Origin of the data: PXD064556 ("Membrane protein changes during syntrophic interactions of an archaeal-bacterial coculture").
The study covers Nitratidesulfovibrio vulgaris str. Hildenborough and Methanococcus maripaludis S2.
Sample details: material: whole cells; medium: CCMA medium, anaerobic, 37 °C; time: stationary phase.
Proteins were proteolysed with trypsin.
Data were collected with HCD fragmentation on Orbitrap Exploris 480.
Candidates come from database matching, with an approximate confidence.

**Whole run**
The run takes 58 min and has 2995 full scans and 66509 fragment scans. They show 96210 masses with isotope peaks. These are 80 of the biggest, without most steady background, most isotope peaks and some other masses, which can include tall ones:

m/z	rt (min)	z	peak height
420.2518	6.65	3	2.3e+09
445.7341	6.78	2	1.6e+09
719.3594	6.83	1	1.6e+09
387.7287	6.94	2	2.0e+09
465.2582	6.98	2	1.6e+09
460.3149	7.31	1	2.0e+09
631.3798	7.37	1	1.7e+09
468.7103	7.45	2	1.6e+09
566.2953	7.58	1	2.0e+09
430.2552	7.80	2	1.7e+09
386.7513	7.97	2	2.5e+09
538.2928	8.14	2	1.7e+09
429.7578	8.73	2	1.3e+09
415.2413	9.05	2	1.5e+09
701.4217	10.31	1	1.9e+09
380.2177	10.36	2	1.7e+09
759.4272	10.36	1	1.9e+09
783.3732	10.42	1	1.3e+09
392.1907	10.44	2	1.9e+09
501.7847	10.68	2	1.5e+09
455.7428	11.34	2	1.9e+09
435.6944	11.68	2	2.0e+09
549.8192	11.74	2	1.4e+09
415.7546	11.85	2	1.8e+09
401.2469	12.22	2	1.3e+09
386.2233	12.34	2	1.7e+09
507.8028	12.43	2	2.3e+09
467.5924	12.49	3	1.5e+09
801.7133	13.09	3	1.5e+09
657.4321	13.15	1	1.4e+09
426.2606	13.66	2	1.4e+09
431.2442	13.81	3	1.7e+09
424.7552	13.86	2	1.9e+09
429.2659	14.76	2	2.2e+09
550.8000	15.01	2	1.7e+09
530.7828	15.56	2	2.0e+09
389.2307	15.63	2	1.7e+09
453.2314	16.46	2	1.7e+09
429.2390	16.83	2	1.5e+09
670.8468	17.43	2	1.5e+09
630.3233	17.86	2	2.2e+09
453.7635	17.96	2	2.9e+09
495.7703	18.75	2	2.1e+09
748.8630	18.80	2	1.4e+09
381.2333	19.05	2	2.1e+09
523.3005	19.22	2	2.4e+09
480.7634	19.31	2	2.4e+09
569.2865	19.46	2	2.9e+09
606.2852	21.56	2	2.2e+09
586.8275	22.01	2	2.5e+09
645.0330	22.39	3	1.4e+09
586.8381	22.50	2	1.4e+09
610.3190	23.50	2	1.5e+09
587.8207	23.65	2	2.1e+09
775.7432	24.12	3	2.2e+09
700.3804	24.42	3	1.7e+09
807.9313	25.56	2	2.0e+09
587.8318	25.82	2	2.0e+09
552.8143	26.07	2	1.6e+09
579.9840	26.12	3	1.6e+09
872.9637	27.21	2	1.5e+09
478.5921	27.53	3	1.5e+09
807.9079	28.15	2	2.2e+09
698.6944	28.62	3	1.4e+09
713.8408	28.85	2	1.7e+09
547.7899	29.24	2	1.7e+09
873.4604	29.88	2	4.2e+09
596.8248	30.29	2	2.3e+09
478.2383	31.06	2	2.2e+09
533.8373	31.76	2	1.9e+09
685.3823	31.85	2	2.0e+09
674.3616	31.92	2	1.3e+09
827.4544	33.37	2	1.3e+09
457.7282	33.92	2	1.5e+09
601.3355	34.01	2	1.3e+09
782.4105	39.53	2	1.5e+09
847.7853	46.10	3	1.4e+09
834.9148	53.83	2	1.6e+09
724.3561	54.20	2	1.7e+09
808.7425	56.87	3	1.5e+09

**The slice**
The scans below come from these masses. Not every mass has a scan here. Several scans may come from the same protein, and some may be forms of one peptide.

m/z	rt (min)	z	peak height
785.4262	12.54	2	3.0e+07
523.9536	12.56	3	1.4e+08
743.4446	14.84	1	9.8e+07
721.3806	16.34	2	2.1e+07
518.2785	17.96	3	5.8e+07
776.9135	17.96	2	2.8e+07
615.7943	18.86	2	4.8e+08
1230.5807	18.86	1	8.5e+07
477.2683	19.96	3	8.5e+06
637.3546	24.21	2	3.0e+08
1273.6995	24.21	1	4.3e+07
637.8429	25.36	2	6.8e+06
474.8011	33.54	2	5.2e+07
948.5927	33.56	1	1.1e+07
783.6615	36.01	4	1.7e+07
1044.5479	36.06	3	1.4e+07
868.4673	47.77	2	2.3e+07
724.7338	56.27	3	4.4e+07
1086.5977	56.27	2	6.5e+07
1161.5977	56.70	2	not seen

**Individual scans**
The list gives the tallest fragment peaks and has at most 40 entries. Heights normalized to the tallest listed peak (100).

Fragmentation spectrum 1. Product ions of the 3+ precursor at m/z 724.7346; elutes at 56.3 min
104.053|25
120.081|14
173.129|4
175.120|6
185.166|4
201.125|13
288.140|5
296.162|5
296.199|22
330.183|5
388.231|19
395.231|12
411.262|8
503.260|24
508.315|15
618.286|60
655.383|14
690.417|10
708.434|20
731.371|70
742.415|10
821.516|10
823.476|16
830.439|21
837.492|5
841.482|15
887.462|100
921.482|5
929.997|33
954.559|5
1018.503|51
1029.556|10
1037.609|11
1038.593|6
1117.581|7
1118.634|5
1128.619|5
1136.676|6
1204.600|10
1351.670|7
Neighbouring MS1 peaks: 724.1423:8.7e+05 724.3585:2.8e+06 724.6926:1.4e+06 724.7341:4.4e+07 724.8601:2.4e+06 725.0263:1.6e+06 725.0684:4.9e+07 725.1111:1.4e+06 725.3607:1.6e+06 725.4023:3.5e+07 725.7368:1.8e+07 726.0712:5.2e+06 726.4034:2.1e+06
Candidates, best first: {"ISIPPTVLFSVMGVIDDVNR": "99%"}
Protein: Phosphoribosylformylglycinamidine synthase subunit PurL (purL, A0A0H3A5G7, Nitratidesulfovibrio vulgaris)
Peaks accounted for:
- 887.462: y8+
- 731.371: y6+
- 618.286: y5+
- 1018.503: y9+
- 929.997: y17++
- 104.053: immonium M
- 503.260: y4+
- 296.199: b3-H2O+
- 830.439: y7+
- 708.434: b7+
- 388.231: y3+
- 508.315: b5+
- 120.081: immonium F
- 655.383: PPTVLF internal
- 201.125: b2+
- 395.231: SIPP internal
- 1037.609: b10-H2O+
- 821.516: b8+
- 1204.600: y11+
- 690.417: b7-H2O+
- 411.262: b4+
- 1351.670: y12+
- 1117.581: y10+
- 175.120: y1+
- 1136.676: b11-H2O+
- 296.162: PPT internal
- 288.140: VMG internal
- 921.482: y17-NH3++
- 173.129: a2+

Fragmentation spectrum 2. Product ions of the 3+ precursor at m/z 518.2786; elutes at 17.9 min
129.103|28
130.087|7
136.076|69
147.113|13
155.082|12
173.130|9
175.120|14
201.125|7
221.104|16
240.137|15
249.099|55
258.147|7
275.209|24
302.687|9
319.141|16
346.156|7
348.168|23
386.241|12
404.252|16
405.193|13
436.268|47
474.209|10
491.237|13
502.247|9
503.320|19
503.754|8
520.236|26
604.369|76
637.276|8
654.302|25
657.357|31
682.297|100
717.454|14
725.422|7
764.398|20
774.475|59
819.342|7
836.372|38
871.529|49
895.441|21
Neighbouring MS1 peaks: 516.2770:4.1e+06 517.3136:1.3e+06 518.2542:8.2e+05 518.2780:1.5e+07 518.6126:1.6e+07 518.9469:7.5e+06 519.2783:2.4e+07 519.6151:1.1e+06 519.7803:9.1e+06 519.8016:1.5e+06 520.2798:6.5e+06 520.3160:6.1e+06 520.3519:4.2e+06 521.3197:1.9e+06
Candidates, best first: {"(pyro)-QHVGNYPGITVEKK": "99%"}
Protein: Ferrous iron transport protein B (feoB, Q728N2, Nitratidesulfovibrio vulgaris)
Peaks accounted for:
- 682.297: b6+
- 604.369: y5+
- 136.076: immonium Y
- 774.475: y7+
- 249.099: b2+
- 871.529: y8+
- 436.268: y8++
- 836.372: b8+
- 129.103: y1-H2O+
- 654.302: a6+
- 275.209: y2+
- 348.168: b3+
- 503.320: y4+
- 221.104: a2+
- 404.252: y3+
- 240.137: EK-H2O internal
- 717.454: y6+
- 405.193: b4+
- 147.113: y1+
- 155.082: PG internal
- 386.241: y3-H2O+
- 302.687: y5++
- 173.130: TV-CO internal
- 130.087: y1-NH3+
- 258.147: EK internal
- 819.342: b8-NH3+
- 201.125: TV internal

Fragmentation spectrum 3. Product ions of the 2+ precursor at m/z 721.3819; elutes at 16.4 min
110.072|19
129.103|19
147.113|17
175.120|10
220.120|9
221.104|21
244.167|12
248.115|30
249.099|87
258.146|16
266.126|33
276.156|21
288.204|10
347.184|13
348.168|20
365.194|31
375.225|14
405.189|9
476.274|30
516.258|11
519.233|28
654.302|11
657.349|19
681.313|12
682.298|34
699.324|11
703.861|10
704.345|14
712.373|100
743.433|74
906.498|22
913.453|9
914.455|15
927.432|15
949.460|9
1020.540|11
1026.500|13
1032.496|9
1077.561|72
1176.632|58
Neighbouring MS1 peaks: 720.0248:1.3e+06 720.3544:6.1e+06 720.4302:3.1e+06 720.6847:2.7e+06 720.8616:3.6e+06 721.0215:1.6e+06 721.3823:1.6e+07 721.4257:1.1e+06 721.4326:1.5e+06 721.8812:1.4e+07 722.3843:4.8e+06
Candidates, best first: {"QHVGNYPGITVEK": "99%"}
Protein: Ferrous iron transport protein B (feoB, Q728N2, Nitratidesulfovibrio vulgaris)
Peaks accounted for:
- 712.373: parent-H2O++
- 249.099: b2-NH3+
- 743.433: y7+
- 1077.561: y10+
- 1176.632: y11+
- 682.298: b6-NH3+
- 266.126: b2+
- 365.194: b3+
- 248.115: b2-H2O+
- 476.274: y4+
- 519.233: b5-NH3+
- 906.498: y8+
- 276.156: y2+
- 348.168: b3-NH3+
- 657.349: y12++
- 129.103: y1-H2O+
- 110.072: immonium H
- 147.113: y1+
- 258.146: y2-H2O+
- 375.225: y3+
- 347.184: b3-H2O+
- 681.313: b6-H2O+
- 699.324: b6+
- 1020.540: y9+
- 949.460: b9-NH3+
- 405.189: b4-NH3+

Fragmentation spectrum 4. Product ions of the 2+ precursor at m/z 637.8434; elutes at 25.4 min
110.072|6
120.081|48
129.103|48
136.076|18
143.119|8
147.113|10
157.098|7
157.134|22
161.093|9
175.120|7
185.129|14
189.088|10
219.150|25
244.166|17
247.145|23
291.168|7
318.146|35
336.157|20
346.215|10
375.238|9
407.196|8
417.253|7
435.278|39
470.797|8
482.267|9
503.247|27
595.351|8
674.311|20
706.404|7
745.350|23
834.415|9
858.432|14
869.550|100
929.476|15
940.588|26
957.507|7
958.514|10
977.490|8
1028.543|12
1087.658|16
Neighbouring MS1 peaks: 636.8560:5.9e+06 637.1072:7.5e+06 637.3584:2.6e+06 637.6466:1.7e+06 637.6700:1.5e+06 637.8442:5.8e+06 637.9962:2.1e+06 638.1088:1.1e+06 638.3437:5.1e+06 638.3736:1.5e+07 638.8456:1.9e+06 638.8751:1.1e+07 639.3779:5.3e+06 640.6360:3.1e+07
Candidates, best first: {"FVVALAGNPN(deam)SGK": "95%"}
Protein: Ferrous iron transport protein B (feoB, Q728N2, Nitratidesulfovibrio vulgaris)
Peaks accounted for:
- 120.081: immonium F
- 129.103: y1-H2O+
- 503.247: y5+
- 219.150: a2+
- 247.145: b2+
- 745.350: y8+
- 674.311: y7+
- 929.476: y10+
- 858.432: y9+
- 1028.543: y11+
- 346.215: b3+
- 147.113: y1+
- 417.253: b4+
- 291.168: y3+

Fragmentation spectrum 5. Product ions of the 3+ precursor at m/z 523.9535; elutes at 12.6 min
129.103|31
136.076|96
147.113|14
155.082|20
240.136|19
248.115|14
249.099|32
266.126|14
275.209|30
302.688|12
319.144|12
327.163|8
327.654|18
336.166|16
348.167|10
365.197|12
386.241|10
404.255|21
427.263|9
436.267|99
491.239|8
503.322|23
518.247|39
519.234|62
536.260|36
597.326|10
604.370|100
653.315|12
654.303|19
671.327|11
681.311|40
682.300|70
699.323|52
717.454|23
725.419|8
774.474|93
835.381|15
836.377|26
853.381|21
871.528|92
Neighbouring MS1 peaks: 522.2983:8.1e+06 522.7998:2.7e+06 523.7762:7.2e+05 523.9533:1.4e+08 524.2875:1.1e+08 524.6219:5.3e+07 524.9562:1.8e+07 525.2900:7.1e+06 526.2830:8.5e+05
Against scan 2, the neutral mass is about 17.02 Da heavier. Shared peaks include that scan's y3+, y4+, y5+, y5++, y6+, y7+, y8+ and y8++. Moved by the same mass: that scan's b2+ to 266.126, b3+ to 365.197, b6+ to 699.323.
Candidates, best first: {"QHVGNYPGITVEKK": "99%"}
Protein: Ferrous iron transport protein B (feoB, Q728N2, Nitratidesulfovibrio vulgaris)
Peaks accounted for:
- 604.370: y5+
- 436.267: y8++
- 136.076: immonium Y
- 774.474: y7+
- 871.528: y8+
- 682.300: b6-NH3+
- 519.234: b5-NH3+
- 699.323: b6+
- 681.311: b6-H2O+
- 518.247: b5-H2O+
- 536.260: b5+
- 249.099: b2-NH3+
- 129.103: y1-H2O+
- 275.209: y2+
- 836.377: b8-NH3+
- 717.454: y6+
- 503.322: y4+
- 404.255: y3+
- 155.082: PG internal
- 835.381: b8-H2O+
- 266.126: b2+
- 248.115: b2-H2O+
- 147.113: y1+
- 365.197: b3+
- 302.688: y5++
- 671.327: a6+
- 597.326: PGITVE internal
- 386.241: y3-H2O+
- 348.167: b3-NH3+
- 427.263: y8-H2O++

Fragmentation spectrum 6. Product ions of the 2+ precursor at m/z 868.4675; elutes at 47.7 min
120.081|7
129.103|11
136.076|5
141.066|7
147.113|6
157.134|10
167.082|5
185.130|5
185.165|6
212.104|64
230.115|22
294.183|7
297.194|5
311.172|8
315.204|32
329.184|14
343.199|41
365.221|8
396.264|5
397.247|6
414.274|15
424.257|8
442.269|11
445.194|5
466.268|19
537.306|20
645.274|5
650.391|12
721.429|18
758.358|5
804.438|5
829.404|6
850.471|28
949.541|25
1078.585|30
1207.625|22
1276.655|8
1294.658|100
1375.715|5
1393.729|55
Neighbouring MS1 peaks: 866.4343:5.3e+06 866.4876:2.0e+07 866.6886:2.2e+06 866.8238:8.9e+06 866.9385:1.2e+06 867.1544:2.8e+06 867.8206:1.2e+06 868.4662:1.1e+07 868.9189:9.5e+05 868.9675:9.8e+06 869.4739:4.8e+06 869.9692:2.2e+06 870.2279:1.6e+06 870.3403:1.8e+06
Candidates, best first: {"GTAIVSEEVEALATAFK": "99%"}
Protein: Phosphoribosylformylglycinamidine synthase subunit PurL (purL, A0A0H3A5G7, Nitratidesulfovibrio vulgaris)
Peaks accounted for:
- 1294.658: y12+
- 212.104: b3-H2O+
- 1393.729: y13+
- 343.199: b4+
- 315.204: a4+
- 1078.585: y10+
- 850.471: y8+
- 949.541: y9+
- 1207.625: y11+
- 230.115: b3+
- 537.306: y5+
- 466.268: y4+
- 721.429: y7+
- 414.274: a5+
- 650.391: y6+
- 129.103: y1-H2O+
- 442.269: b5+
- 157.134: AI-CO internal
- 365.221: y3+
- 424.257: b5-H2O+
- 1276.655: y12-H2O+
- 294.183: y2+
- 120.081: immonium F
- 141.066: b2-H2O+
- 147.113: y1+
- 185.130: AI internal
- 1375.715: y13-H2O+
- 445.194: VSEE internal

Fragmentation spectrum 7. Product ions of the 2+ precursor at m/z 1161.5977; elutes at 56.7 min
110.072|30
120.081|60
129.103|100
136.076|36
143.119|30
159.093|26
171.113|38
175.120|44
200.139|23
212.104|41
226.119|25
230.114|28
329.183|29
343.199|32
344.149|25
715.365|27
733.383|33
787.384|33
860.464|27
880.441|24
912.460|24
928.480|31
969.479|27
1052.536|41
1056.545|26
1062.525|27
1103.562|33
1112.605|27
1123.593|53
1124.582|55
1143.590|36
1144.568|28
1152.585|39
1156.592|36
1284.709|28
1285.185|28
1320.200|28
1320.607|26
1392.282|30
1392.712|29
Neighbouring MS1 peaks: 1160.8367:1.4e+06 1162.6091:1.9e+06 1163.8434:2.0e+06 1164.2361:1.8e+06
Relative to scan 6, the neutral mass is about 586.26 Da heavier. The peaks in common include that scan's b3+ and b4+. Moved by the same mass: scan 6's y1+ to 733.383 (y6+ here), y2+ to 880.441 (y7+ here), y4+ to 1052.536 (y9+ here).
Candidates, best first: {"GTAIVSEEVEALATAFKATLDW": "90%"}
Protein: Phosphoribosylformylglycinamidine synthase subunit PurL (purL, A0A0H3A5G7, Nitratidesulfovibrio vulgaris)
Peaks accounted for:
- 120.081: immonium F
- 1124.582: y21-NH3++
- 1123.593: y10+
- 212.104: b3-H2O+
- 1052.536: y9+
- 1152.585: parent-H2O++
- 733.383: y6+
- 787.384: b8+
- 343.199: b4+
- 230.114: b3+
- 715.365: y6-H2O+
- 159.093: immonium W
- 880.441: y7+

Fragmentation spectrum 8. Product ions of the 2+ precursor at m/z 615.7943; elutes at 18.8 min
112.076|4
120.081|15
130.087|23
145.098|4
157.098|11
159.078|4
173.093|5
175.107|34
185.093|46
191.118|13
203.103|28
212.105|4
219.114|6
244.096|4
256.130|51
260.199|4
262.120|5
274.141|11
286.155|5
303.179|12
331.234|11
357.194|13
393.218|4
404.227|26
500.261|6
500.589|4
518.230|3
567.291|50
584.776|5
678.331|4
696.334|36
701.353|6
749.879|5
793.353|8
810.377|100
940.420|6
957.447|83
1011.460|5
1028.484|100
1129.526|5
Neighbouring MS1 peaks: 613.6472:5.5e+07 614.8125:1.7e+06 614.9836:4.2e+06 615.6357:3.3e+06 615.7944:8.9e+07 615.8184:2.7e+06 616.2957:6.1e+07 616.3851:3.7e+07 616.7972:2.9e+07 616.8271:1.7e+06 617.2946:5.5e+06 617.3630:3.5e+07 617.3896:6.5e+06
Candidates, best first: {"TTAFNEYTGAR": "99%"}
Protein: Ferrous iron transport protein B (feoB, Q728N2, Nitratidesulfovibrio vulgaris)
Peaks accounted for:
- 810.377: y7+
- 1028.484: y9+
- 957.447: y8+
- 256.130: b3-H2O+
- 567.291: y5+
- 185.093: b2-H2O+
- 696.334: y6+
- 175.107: a2+
- 203.103: b2+
- 404.227: y4+
- 120.081: immonium F
- 191.118: AF-CO internal
- 303.179: y3+
- 274.141: b3+
- 793.353: y7-NH3+
- 940.420: y8-NH3+
- 219.114: AF internal
- 1011.460: y9-NH3+
- 262.120: FN internal
- 173.093: TA internal
- 1129.526: y10+
- 286.155: y3-NH3+
- 145.098: TA-CO internal
- 159.078: TG internal
- 244.096: NE internal
- 518.230: b5-NH3+

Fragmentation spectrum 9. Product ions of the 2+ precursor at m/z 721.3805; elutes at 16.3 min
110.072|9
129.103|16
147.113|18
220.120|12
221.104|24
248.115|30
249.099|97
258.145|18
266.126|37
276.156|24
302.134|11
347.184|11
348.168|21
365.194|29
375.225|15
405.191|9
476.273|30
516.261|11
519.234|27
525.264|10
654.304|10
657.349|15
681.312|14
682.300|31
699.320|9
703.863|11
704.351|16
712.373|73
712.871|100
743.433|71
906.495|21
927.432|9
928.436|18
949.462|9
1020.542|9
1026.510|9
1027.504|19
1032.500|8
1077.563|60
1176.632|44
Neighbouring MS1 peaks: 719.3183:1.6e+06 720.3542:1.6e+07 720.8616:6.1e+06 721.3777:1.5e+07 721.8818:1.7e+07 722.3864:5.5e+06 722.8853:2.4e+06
The same precursor as scan 3 and at about the same time. The peaks in common include that scan's y3+, y4+, y7+, y8+, y9+, y10+, y11+ and y12++.
Candidates, best first: {"QHVGNYPGITVEK": "99%"}
Protein: Ferrous iron transport protein B (feoB, Q728N2, Nitratidesulfovibrio vulgaris)
Peaks accounted for:
- 712.871: parent-NH3++
- 249.099: b2-NH3+
- 712.373: parent-H2O++
- 743.433: y7+
- 1077.563: y10+
- 1176.632: y11+
- 266.126: b2+
- 682.300: b6-NH3+
- 476.273: y4+
- 248.115: b2-H2O+
- 365.194: b3+
- 519.234: b5-NH3+
- 276.156: y2+
- 348.168: b3-NH3+
- 906.495: y8+
- 147.113: y1+
- 258.145: y2-H2O+
- 129.103: y1-H2O+
- 375.225: y3+
- 657.349: y12++
- 681.312: b6-H2O+
- 347.184: b3-H2O+
- 525.264: b10-H2O++
- 110.072: immonium H
- 1020.542: y9+
- 699.320: b6+
- 405.191: b4-NH3+
- 949.462: b9-NH3+

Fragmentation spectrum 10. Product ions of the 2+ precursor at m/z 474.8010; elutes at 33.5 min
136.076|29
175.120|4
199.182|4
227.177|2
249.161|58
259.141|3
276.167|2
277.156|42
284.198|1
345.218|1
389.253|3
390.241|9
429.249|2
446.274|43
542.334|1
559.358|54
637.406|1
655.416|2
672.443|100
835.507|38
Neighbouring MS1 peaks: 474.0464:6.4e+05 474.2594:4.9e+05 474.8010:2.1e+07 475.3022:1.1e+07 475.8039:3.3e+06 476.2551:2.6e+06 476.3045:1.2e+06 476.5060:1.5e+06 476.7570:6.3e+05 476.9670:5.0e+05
Candidates, best first: {"IYLLGLTR": "99%"}
Protein: Phosphoribosylformylglycinamidine synthase subunit PurL (purL, A0A0H3A5G7, Nitratidesulfovibrio vulgaris)
Peaks accounted for:
- 672.443: y6+
- 249.161: a2+
- 559.358: y5+
- 446.274: y4+
- 277.156: b2+
- 835.507: y7+
- 136.076: immonium Y
- 390.241: b3+
- 175.120: y1+
- 199.182: LL-CO internal
- 389.253: y3+
- 655.416: b6-H2O+
- 429.249: y4-NH3+
- 227.177: LL internal
- 276.167: y2+
- 542.334: b5-H2O+
- 284.198: LLG internal

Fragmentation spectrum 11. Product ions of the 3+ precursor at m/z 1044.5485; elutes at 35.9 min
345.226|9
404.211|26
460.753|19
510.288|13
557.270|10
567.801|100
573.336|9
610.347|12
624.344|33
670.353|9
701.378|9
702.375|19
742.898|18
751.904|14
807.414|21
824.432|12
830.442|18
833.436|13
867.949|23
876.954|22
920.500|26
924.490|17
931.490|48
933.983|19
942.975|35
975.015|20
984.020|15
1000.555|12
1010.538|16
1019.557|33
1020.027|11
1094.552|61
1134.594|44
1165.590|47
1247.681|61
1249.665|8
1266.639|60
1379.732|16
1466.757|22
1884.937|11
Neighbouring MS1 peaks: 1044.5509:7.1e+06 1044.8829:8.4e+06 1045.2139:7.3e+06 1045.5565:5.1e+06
Candidates, best first: {"LDGRDIHIVDLPGTYSLTAYTQEEVVAR": "99%"}
Protein: Ferrous iron transport protein B (feoB, Q728N2, Nitratidesulfovibrio vulgaris)
Peaks accounted for:
- 567.801: b10++
- 1094.552: y9+
- 1247.681: b11+
- 1266.639: y11+
- 931.490: y8+
- 1165.590: y10+
- 1134.594: b10+
- 942.975: y17++
- 624.344: b11++
- 404.211: b7++
- 920.500: b8+
- 867.949: b16-H2O++
- 876.954: b16++
- 1466.757: y13+
- 807.414: b7+
- 975.015: b18-H2O++
- 460.753: b8++
- 702.375: y6+
- 742.898: b14-H2O++
- 830.442: y7+
- 924.490: b17-H2O++
- 1010.538: b19-H2O++
- 1379.732: y12+
- 984.020: b18++
- 751.904: b14++
- 833.436: b15++
- 510.288: b9++
- 824.432: b15-H2O++
- 1884.937: y17+
- 557.270: b5+
- 670.353: b6+
- 573.336: y5+
- 345.226: y3+
- 701.378: b13++

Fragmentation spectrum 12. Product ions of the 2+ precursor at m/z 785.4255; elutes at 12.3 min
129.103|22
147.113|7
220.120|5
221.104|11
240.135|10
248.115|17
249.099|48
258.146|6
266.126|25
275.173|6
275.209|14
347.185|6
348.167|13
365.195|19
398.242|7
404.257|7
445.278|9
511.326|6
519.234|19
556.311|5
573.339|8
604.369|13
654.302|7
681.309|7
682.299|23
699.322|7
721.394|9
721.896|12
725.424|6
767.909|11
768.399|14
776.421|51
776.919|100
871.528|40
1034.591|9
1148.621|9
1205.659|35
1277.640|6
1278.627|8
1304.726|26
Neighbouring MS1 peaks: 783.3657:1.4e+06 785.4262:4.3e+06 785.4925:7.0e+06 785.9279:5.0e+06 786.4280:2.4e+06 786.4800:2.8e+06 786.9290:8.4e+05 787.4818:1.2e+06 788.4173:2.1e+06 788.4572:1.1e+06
Same neutral mass as scan 5, in a different charge state and at about the same time. Recurring here: scan 5's b2+, b3+, b6+, y1+, y2+, y3+, y5+ and y8+.
Candidates, best first: {"QHVGNYPGITVEKK": "99%"}
Protein: Ferrous iron transport protein B (feoB, Q728N2, Nitratidesulfovibrio vulgaris)
Peaks accounted for:
- 776.919: parent-NH3++
- 776.421: parent-H2O++
- 249.099: b2-NH3+
- 871.528: y8+
- 1205.659: y11+
- 1304.726: y12+
- 266.126: b2+
- 682.299: b6-NH3+
- 129.103: y1-H2O+
- 519.234: b5-NH3+
- 365.195: b3+
- 248.115: b2-H2O+
- 275.209: y2+
- 604.369: y5+
- 348.167: b3-NH3+
- 721.896: y13++ M+1
- 240.135: EK-H2O internal
- 1034.591: y9+
- 721.394: y13++
- 1278.627: b12-NH3+
- 681.309: b6-H2O+
- 147.113: y1+
- 404.257: y3+
- 699.322: b6+
- 258.146: EK internal
- 347.185: b3-H2O+
- 1277.640: b12-H2O+

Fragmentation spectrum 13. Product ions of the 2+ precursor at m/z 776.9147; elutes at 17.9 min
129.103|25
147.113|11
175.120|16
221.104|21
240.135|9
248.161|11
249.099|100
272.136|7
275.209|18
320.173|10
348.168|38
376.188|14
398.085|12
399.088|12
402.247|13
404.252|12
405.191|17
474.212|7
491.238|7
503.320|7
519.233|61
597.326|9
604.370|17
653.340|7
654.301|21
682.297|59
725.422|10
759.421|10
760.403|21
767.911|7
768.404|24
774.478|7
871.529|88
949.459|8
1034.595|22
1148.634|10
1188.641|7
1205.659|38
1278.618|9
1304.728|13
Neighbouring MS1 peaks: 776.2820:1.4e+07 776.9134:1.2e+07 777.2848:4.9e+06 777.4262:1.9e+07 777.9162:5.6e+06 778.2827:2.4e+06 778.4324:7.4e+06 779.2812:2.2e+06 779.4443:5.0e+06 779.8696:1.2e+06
Same neutral mass as scan 2, at another charge and at about the same time. The peaks in common include scan 2's b6+, y1+, y2+, y3+, y4+, y5+, y7+ and y8+.
Candidates, best first: {"(pyro)-QHVGNYPGITVEKK": "99%"}
Protein: Ferrous iron transport protein B (feoB, Q728N2, Nitratidesulfovibrio vulgaris)
Peaks accounted for:
- 249.099: b2+
- 871.529: y8+
- 519.233: b5+
- 682.297: b6+
- 348.168: b3+
- 1205.659: y11+
- 129.103: y1-H2O+
- 768.404: parent-NH3++
- 1034.595: y9+
- 221.104: a2+
- 654.301: a6+
- 275.209: y2+
- 604.370: y5+
- 405.191: b4+
- 1304.728: y12+
- 404.252: y3+
- 147.113: y1+
- 1148.634: y10+
- 320.173: a3+
- 597.326: PGITVE internal
- 1278.618: b12+
- 949.459: b9+
- 491.238: a5+
- 767.911: parent-H2O++
- 503.320: y4+
- 774.478: y7+
- 1188.641: y11-NH3+

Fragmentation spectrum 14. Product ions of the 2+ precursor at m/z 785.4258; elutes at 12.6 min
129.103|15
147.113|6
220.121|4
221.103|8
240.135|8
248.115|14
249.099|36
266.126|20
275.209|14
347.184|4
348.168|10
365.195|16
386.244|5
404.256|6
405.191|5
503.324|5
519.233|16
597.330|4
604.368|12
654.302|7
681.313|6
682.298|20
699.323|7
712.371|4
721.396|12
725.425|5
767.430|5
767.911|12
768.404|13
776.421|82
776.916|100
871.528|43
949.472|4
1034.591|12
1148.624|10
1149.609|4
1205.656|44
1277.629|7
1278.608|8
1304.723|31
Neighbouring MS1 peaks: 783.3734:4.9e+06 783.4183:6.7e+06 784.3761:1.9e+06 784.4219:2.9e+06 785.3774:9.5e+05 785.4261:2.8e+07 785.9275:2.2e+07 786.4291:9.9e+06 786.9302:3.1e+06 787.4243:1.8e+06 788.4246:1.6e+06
The same precursor as scan 12 and at about the same time. Shared peaks include that scan's y2+, y3+, y5+, y8+, y9+, y11+, y12+ and y13++.
Candidates, best first: {"QHVGNYPGITVEKK": "99%"}
Protein: Ferrous iron transport protein B (feoB, Q728N2, Nitratidesulfovibrio vulgaris)
Peaks accounted for:
- 776.916: parent-NH3++
- 776.421: parent-H2O++
- 1205.656: y11+
- 871.528: y8+
- 249.099: b2-NH3+
- 1304.723: y12+
- 682.298: b6-NH3+
- 266.126: b2+
- 365.195: b3+
- 519.233: b5-NH3+
- 129.103: y1-H2O+
- 248.115: b2-H2O+
- 275.209: y2+
- 604.368: y5+
- 721.396: y13++
- 1034.591: y9+
- 348.168: b3-NH3+
- 1148.624: y10+
- 1278.608: b12-NH3+
- 1277.629: b12-H2O+
- 699.323: b6+
- 404.256: y3+
- 681.313: b6-H2O+
- 147.113: y1+
- 503.324: y4+
- 386.244: y3-H2O+
- 405.191: b4-NH3+
- 597.330: PGITVE internal
- 347.184: b3-H2O+
- 712.371: b13++

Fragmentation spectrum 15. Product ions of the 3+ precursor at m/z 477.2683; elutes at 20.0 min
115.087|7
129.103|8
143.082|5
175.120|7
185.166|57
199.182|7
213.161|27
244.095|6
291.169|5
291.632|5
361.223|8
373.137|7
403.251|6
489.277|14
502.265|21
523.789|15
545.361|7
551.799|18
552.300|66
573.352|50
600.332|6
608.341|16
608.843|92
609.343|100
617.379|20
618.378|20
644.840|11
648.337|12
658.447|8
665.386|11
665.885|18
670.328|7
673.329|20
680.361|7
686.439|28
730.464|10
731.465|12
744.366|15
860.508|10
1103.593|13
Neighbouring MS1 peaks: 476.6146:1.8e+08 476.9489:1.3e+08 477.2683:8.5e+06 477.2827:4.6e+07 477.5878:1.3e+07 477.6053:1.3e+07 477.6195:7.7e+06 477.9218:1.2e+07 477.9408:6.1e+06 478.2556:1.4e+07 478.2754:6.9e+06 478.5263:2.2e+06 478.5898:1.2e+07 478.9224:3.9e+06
Candidates, best first: {"RFVVALAGNPNSGK": "90%"}
Protein: Ferrous iron transport protein B (feoB, Q728N2, Nitratidesulfovibrio vulgaris)
Peaks accounted for:
- 573.352: b5+
- 686.439: b6+
- 502.265: y5+
- 673.329: y7+
- 744.366: y8+
- 129.103: y1-H2O+
- 658.447: a6+
- 545.361: a5+
- 403.251: b3+
- 291.169: y3+
Another precursor seems to contribute: VLLGGEEIKQSVR (3+, m/z 476.62): y1+ 175.120, b2+ 213.161, y3+ 361.223, y4+ 489.277, y5+ 617.379, y6+ 730.464

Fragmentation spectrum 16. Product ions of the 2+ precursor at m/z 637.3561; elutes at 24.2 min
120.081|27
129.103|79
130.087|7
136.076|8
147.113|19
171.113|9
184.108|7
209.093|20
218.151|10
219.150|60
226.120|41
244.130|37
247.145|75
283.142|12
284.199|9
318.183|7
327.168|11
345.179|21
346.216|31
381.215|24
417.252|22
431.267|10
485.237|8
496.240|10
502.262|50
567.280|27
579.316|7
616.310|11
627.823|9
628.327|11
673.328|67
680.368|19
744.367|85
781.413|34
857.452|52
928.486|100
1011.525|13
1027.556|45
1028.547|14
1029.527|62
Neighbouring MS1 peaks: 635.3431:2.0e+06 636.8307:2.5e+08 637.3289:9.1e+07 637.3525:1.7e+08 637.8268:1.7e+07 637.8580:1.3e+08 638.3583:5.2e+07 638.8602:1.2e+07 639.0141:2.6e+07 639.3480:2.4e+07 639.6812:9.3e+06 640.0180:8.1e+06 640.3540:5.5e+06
Compared with scan 4, the neutral mass is about 0.97 Da lighter. The peaks in common include scan 4's b2+, b3+, b4+ and y1+. Shifted by that mass: that scan's y5+ to 502.262, y7+ to 673.328, y8+ to 744.367, y9+ to 857.452, y10+ to 928.486.
Candidates, best first: {"FVVALAGNPNSGK": "99%"}
Protein: Ferrous iron transport protein B (feoB, Q728N2, Nitratidesulfovibrio vulgaris)
Peaks accounted for:
- 928.486: y10+
- 744.367: y8+
- 129.103: y1-H2O+
- 247.145: b2+
- 673.328: y7+
- 219.150: a2+
- 857.452: y9+
- 502.262: y5+
- 1027.556: y11+
- 346.216: b3+
- 120.081: immonium F
- 417.252: b4+
- 147.113: y1+
- 616.310: y6+
- 284.199: VAL internal
- 171.113: VA internal
- 485.237: y5-NH3+
- 130.087: y1-NH3+
Another precursor seems to contribute: DKTFTIADYAK (2+, m/z 636.83): y2+ 218.151, b2+ 244.130, b3+ 345.179, y3+ 381.215, y4+ 496.240, y5+ 567.280, y6+ 680.368, y7+ 781.413, y9+ 1029.527

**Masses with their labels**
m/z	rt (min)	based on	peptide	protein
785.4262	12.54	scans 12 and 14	QHVGNYPGITVEKK	feoB
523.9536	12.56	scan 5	QHVGNYPGITVEKK	feoB
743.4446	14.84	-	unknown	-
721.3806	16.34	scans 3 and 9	QHVGNYPGITVEK	feoB
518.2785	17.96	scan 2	(pyro)-QHVGNYPGITVEKK	feoB
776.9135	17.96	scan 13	(pyro)-QHVGNYPGITVEKK	feoB
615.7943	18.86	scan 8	TTAFNEYTGAR	feoB
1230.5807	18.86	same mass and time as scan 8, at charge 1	TTAFNEYTGAR	feoB
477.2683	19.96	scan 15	RFVVALAGNPNSGK	feoB
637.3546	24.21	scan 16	FVVALAGNPNSGK	feoB
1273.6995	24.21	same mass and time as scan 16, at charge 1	FVVALAGNPNSGK	feoB
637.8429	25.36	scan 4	FVVALAGNPN(deam)SGK	feoB
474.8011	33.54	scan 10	IYLLGLTR	purL
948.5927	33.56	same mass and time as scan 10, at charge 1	IYLLGLTR	purL
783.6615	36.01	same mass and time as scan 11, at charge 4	LDGRDIHIVDLPGTYSLTAYTQEEVVAR	feoB
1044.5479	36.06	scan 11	LDGRDIHIVDLPGTYSLTAYTQEEVVAR	feoB
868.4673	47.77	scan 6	GTAIVSEEVEALATAFK	purL
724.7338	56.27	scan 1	ISIPPTVLFSVMGVIDDVNR	purL
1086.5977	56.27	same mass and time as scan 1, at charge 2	ISIPPTVLFSVMGVIDDVNR	purL
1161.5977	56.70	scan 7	GTAIVSEEVEALATAFKATLDW	purL

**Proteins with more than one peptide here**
- Scans 1, 6, 7 and 10: 4 peptides of Phosphoribosylformylglycinamidine synthase subunit PurL (purL, A0A0H3A5G7, Nitratidesulfovibrio vulgaris). These scans cover residues 798-817, 830-837 and 972-993 of its 993 residues.
- Scans 2, 3, 4, 5, 8, 9, 11, 12, 13, 14, 15 and 16: 6 peptides of Ferrous iron transport protein B (feoB, Q728N2, Nitratidesulfovibrio vulgaris). These scans cover residues 4-42 and 48-75 of its 732 residues.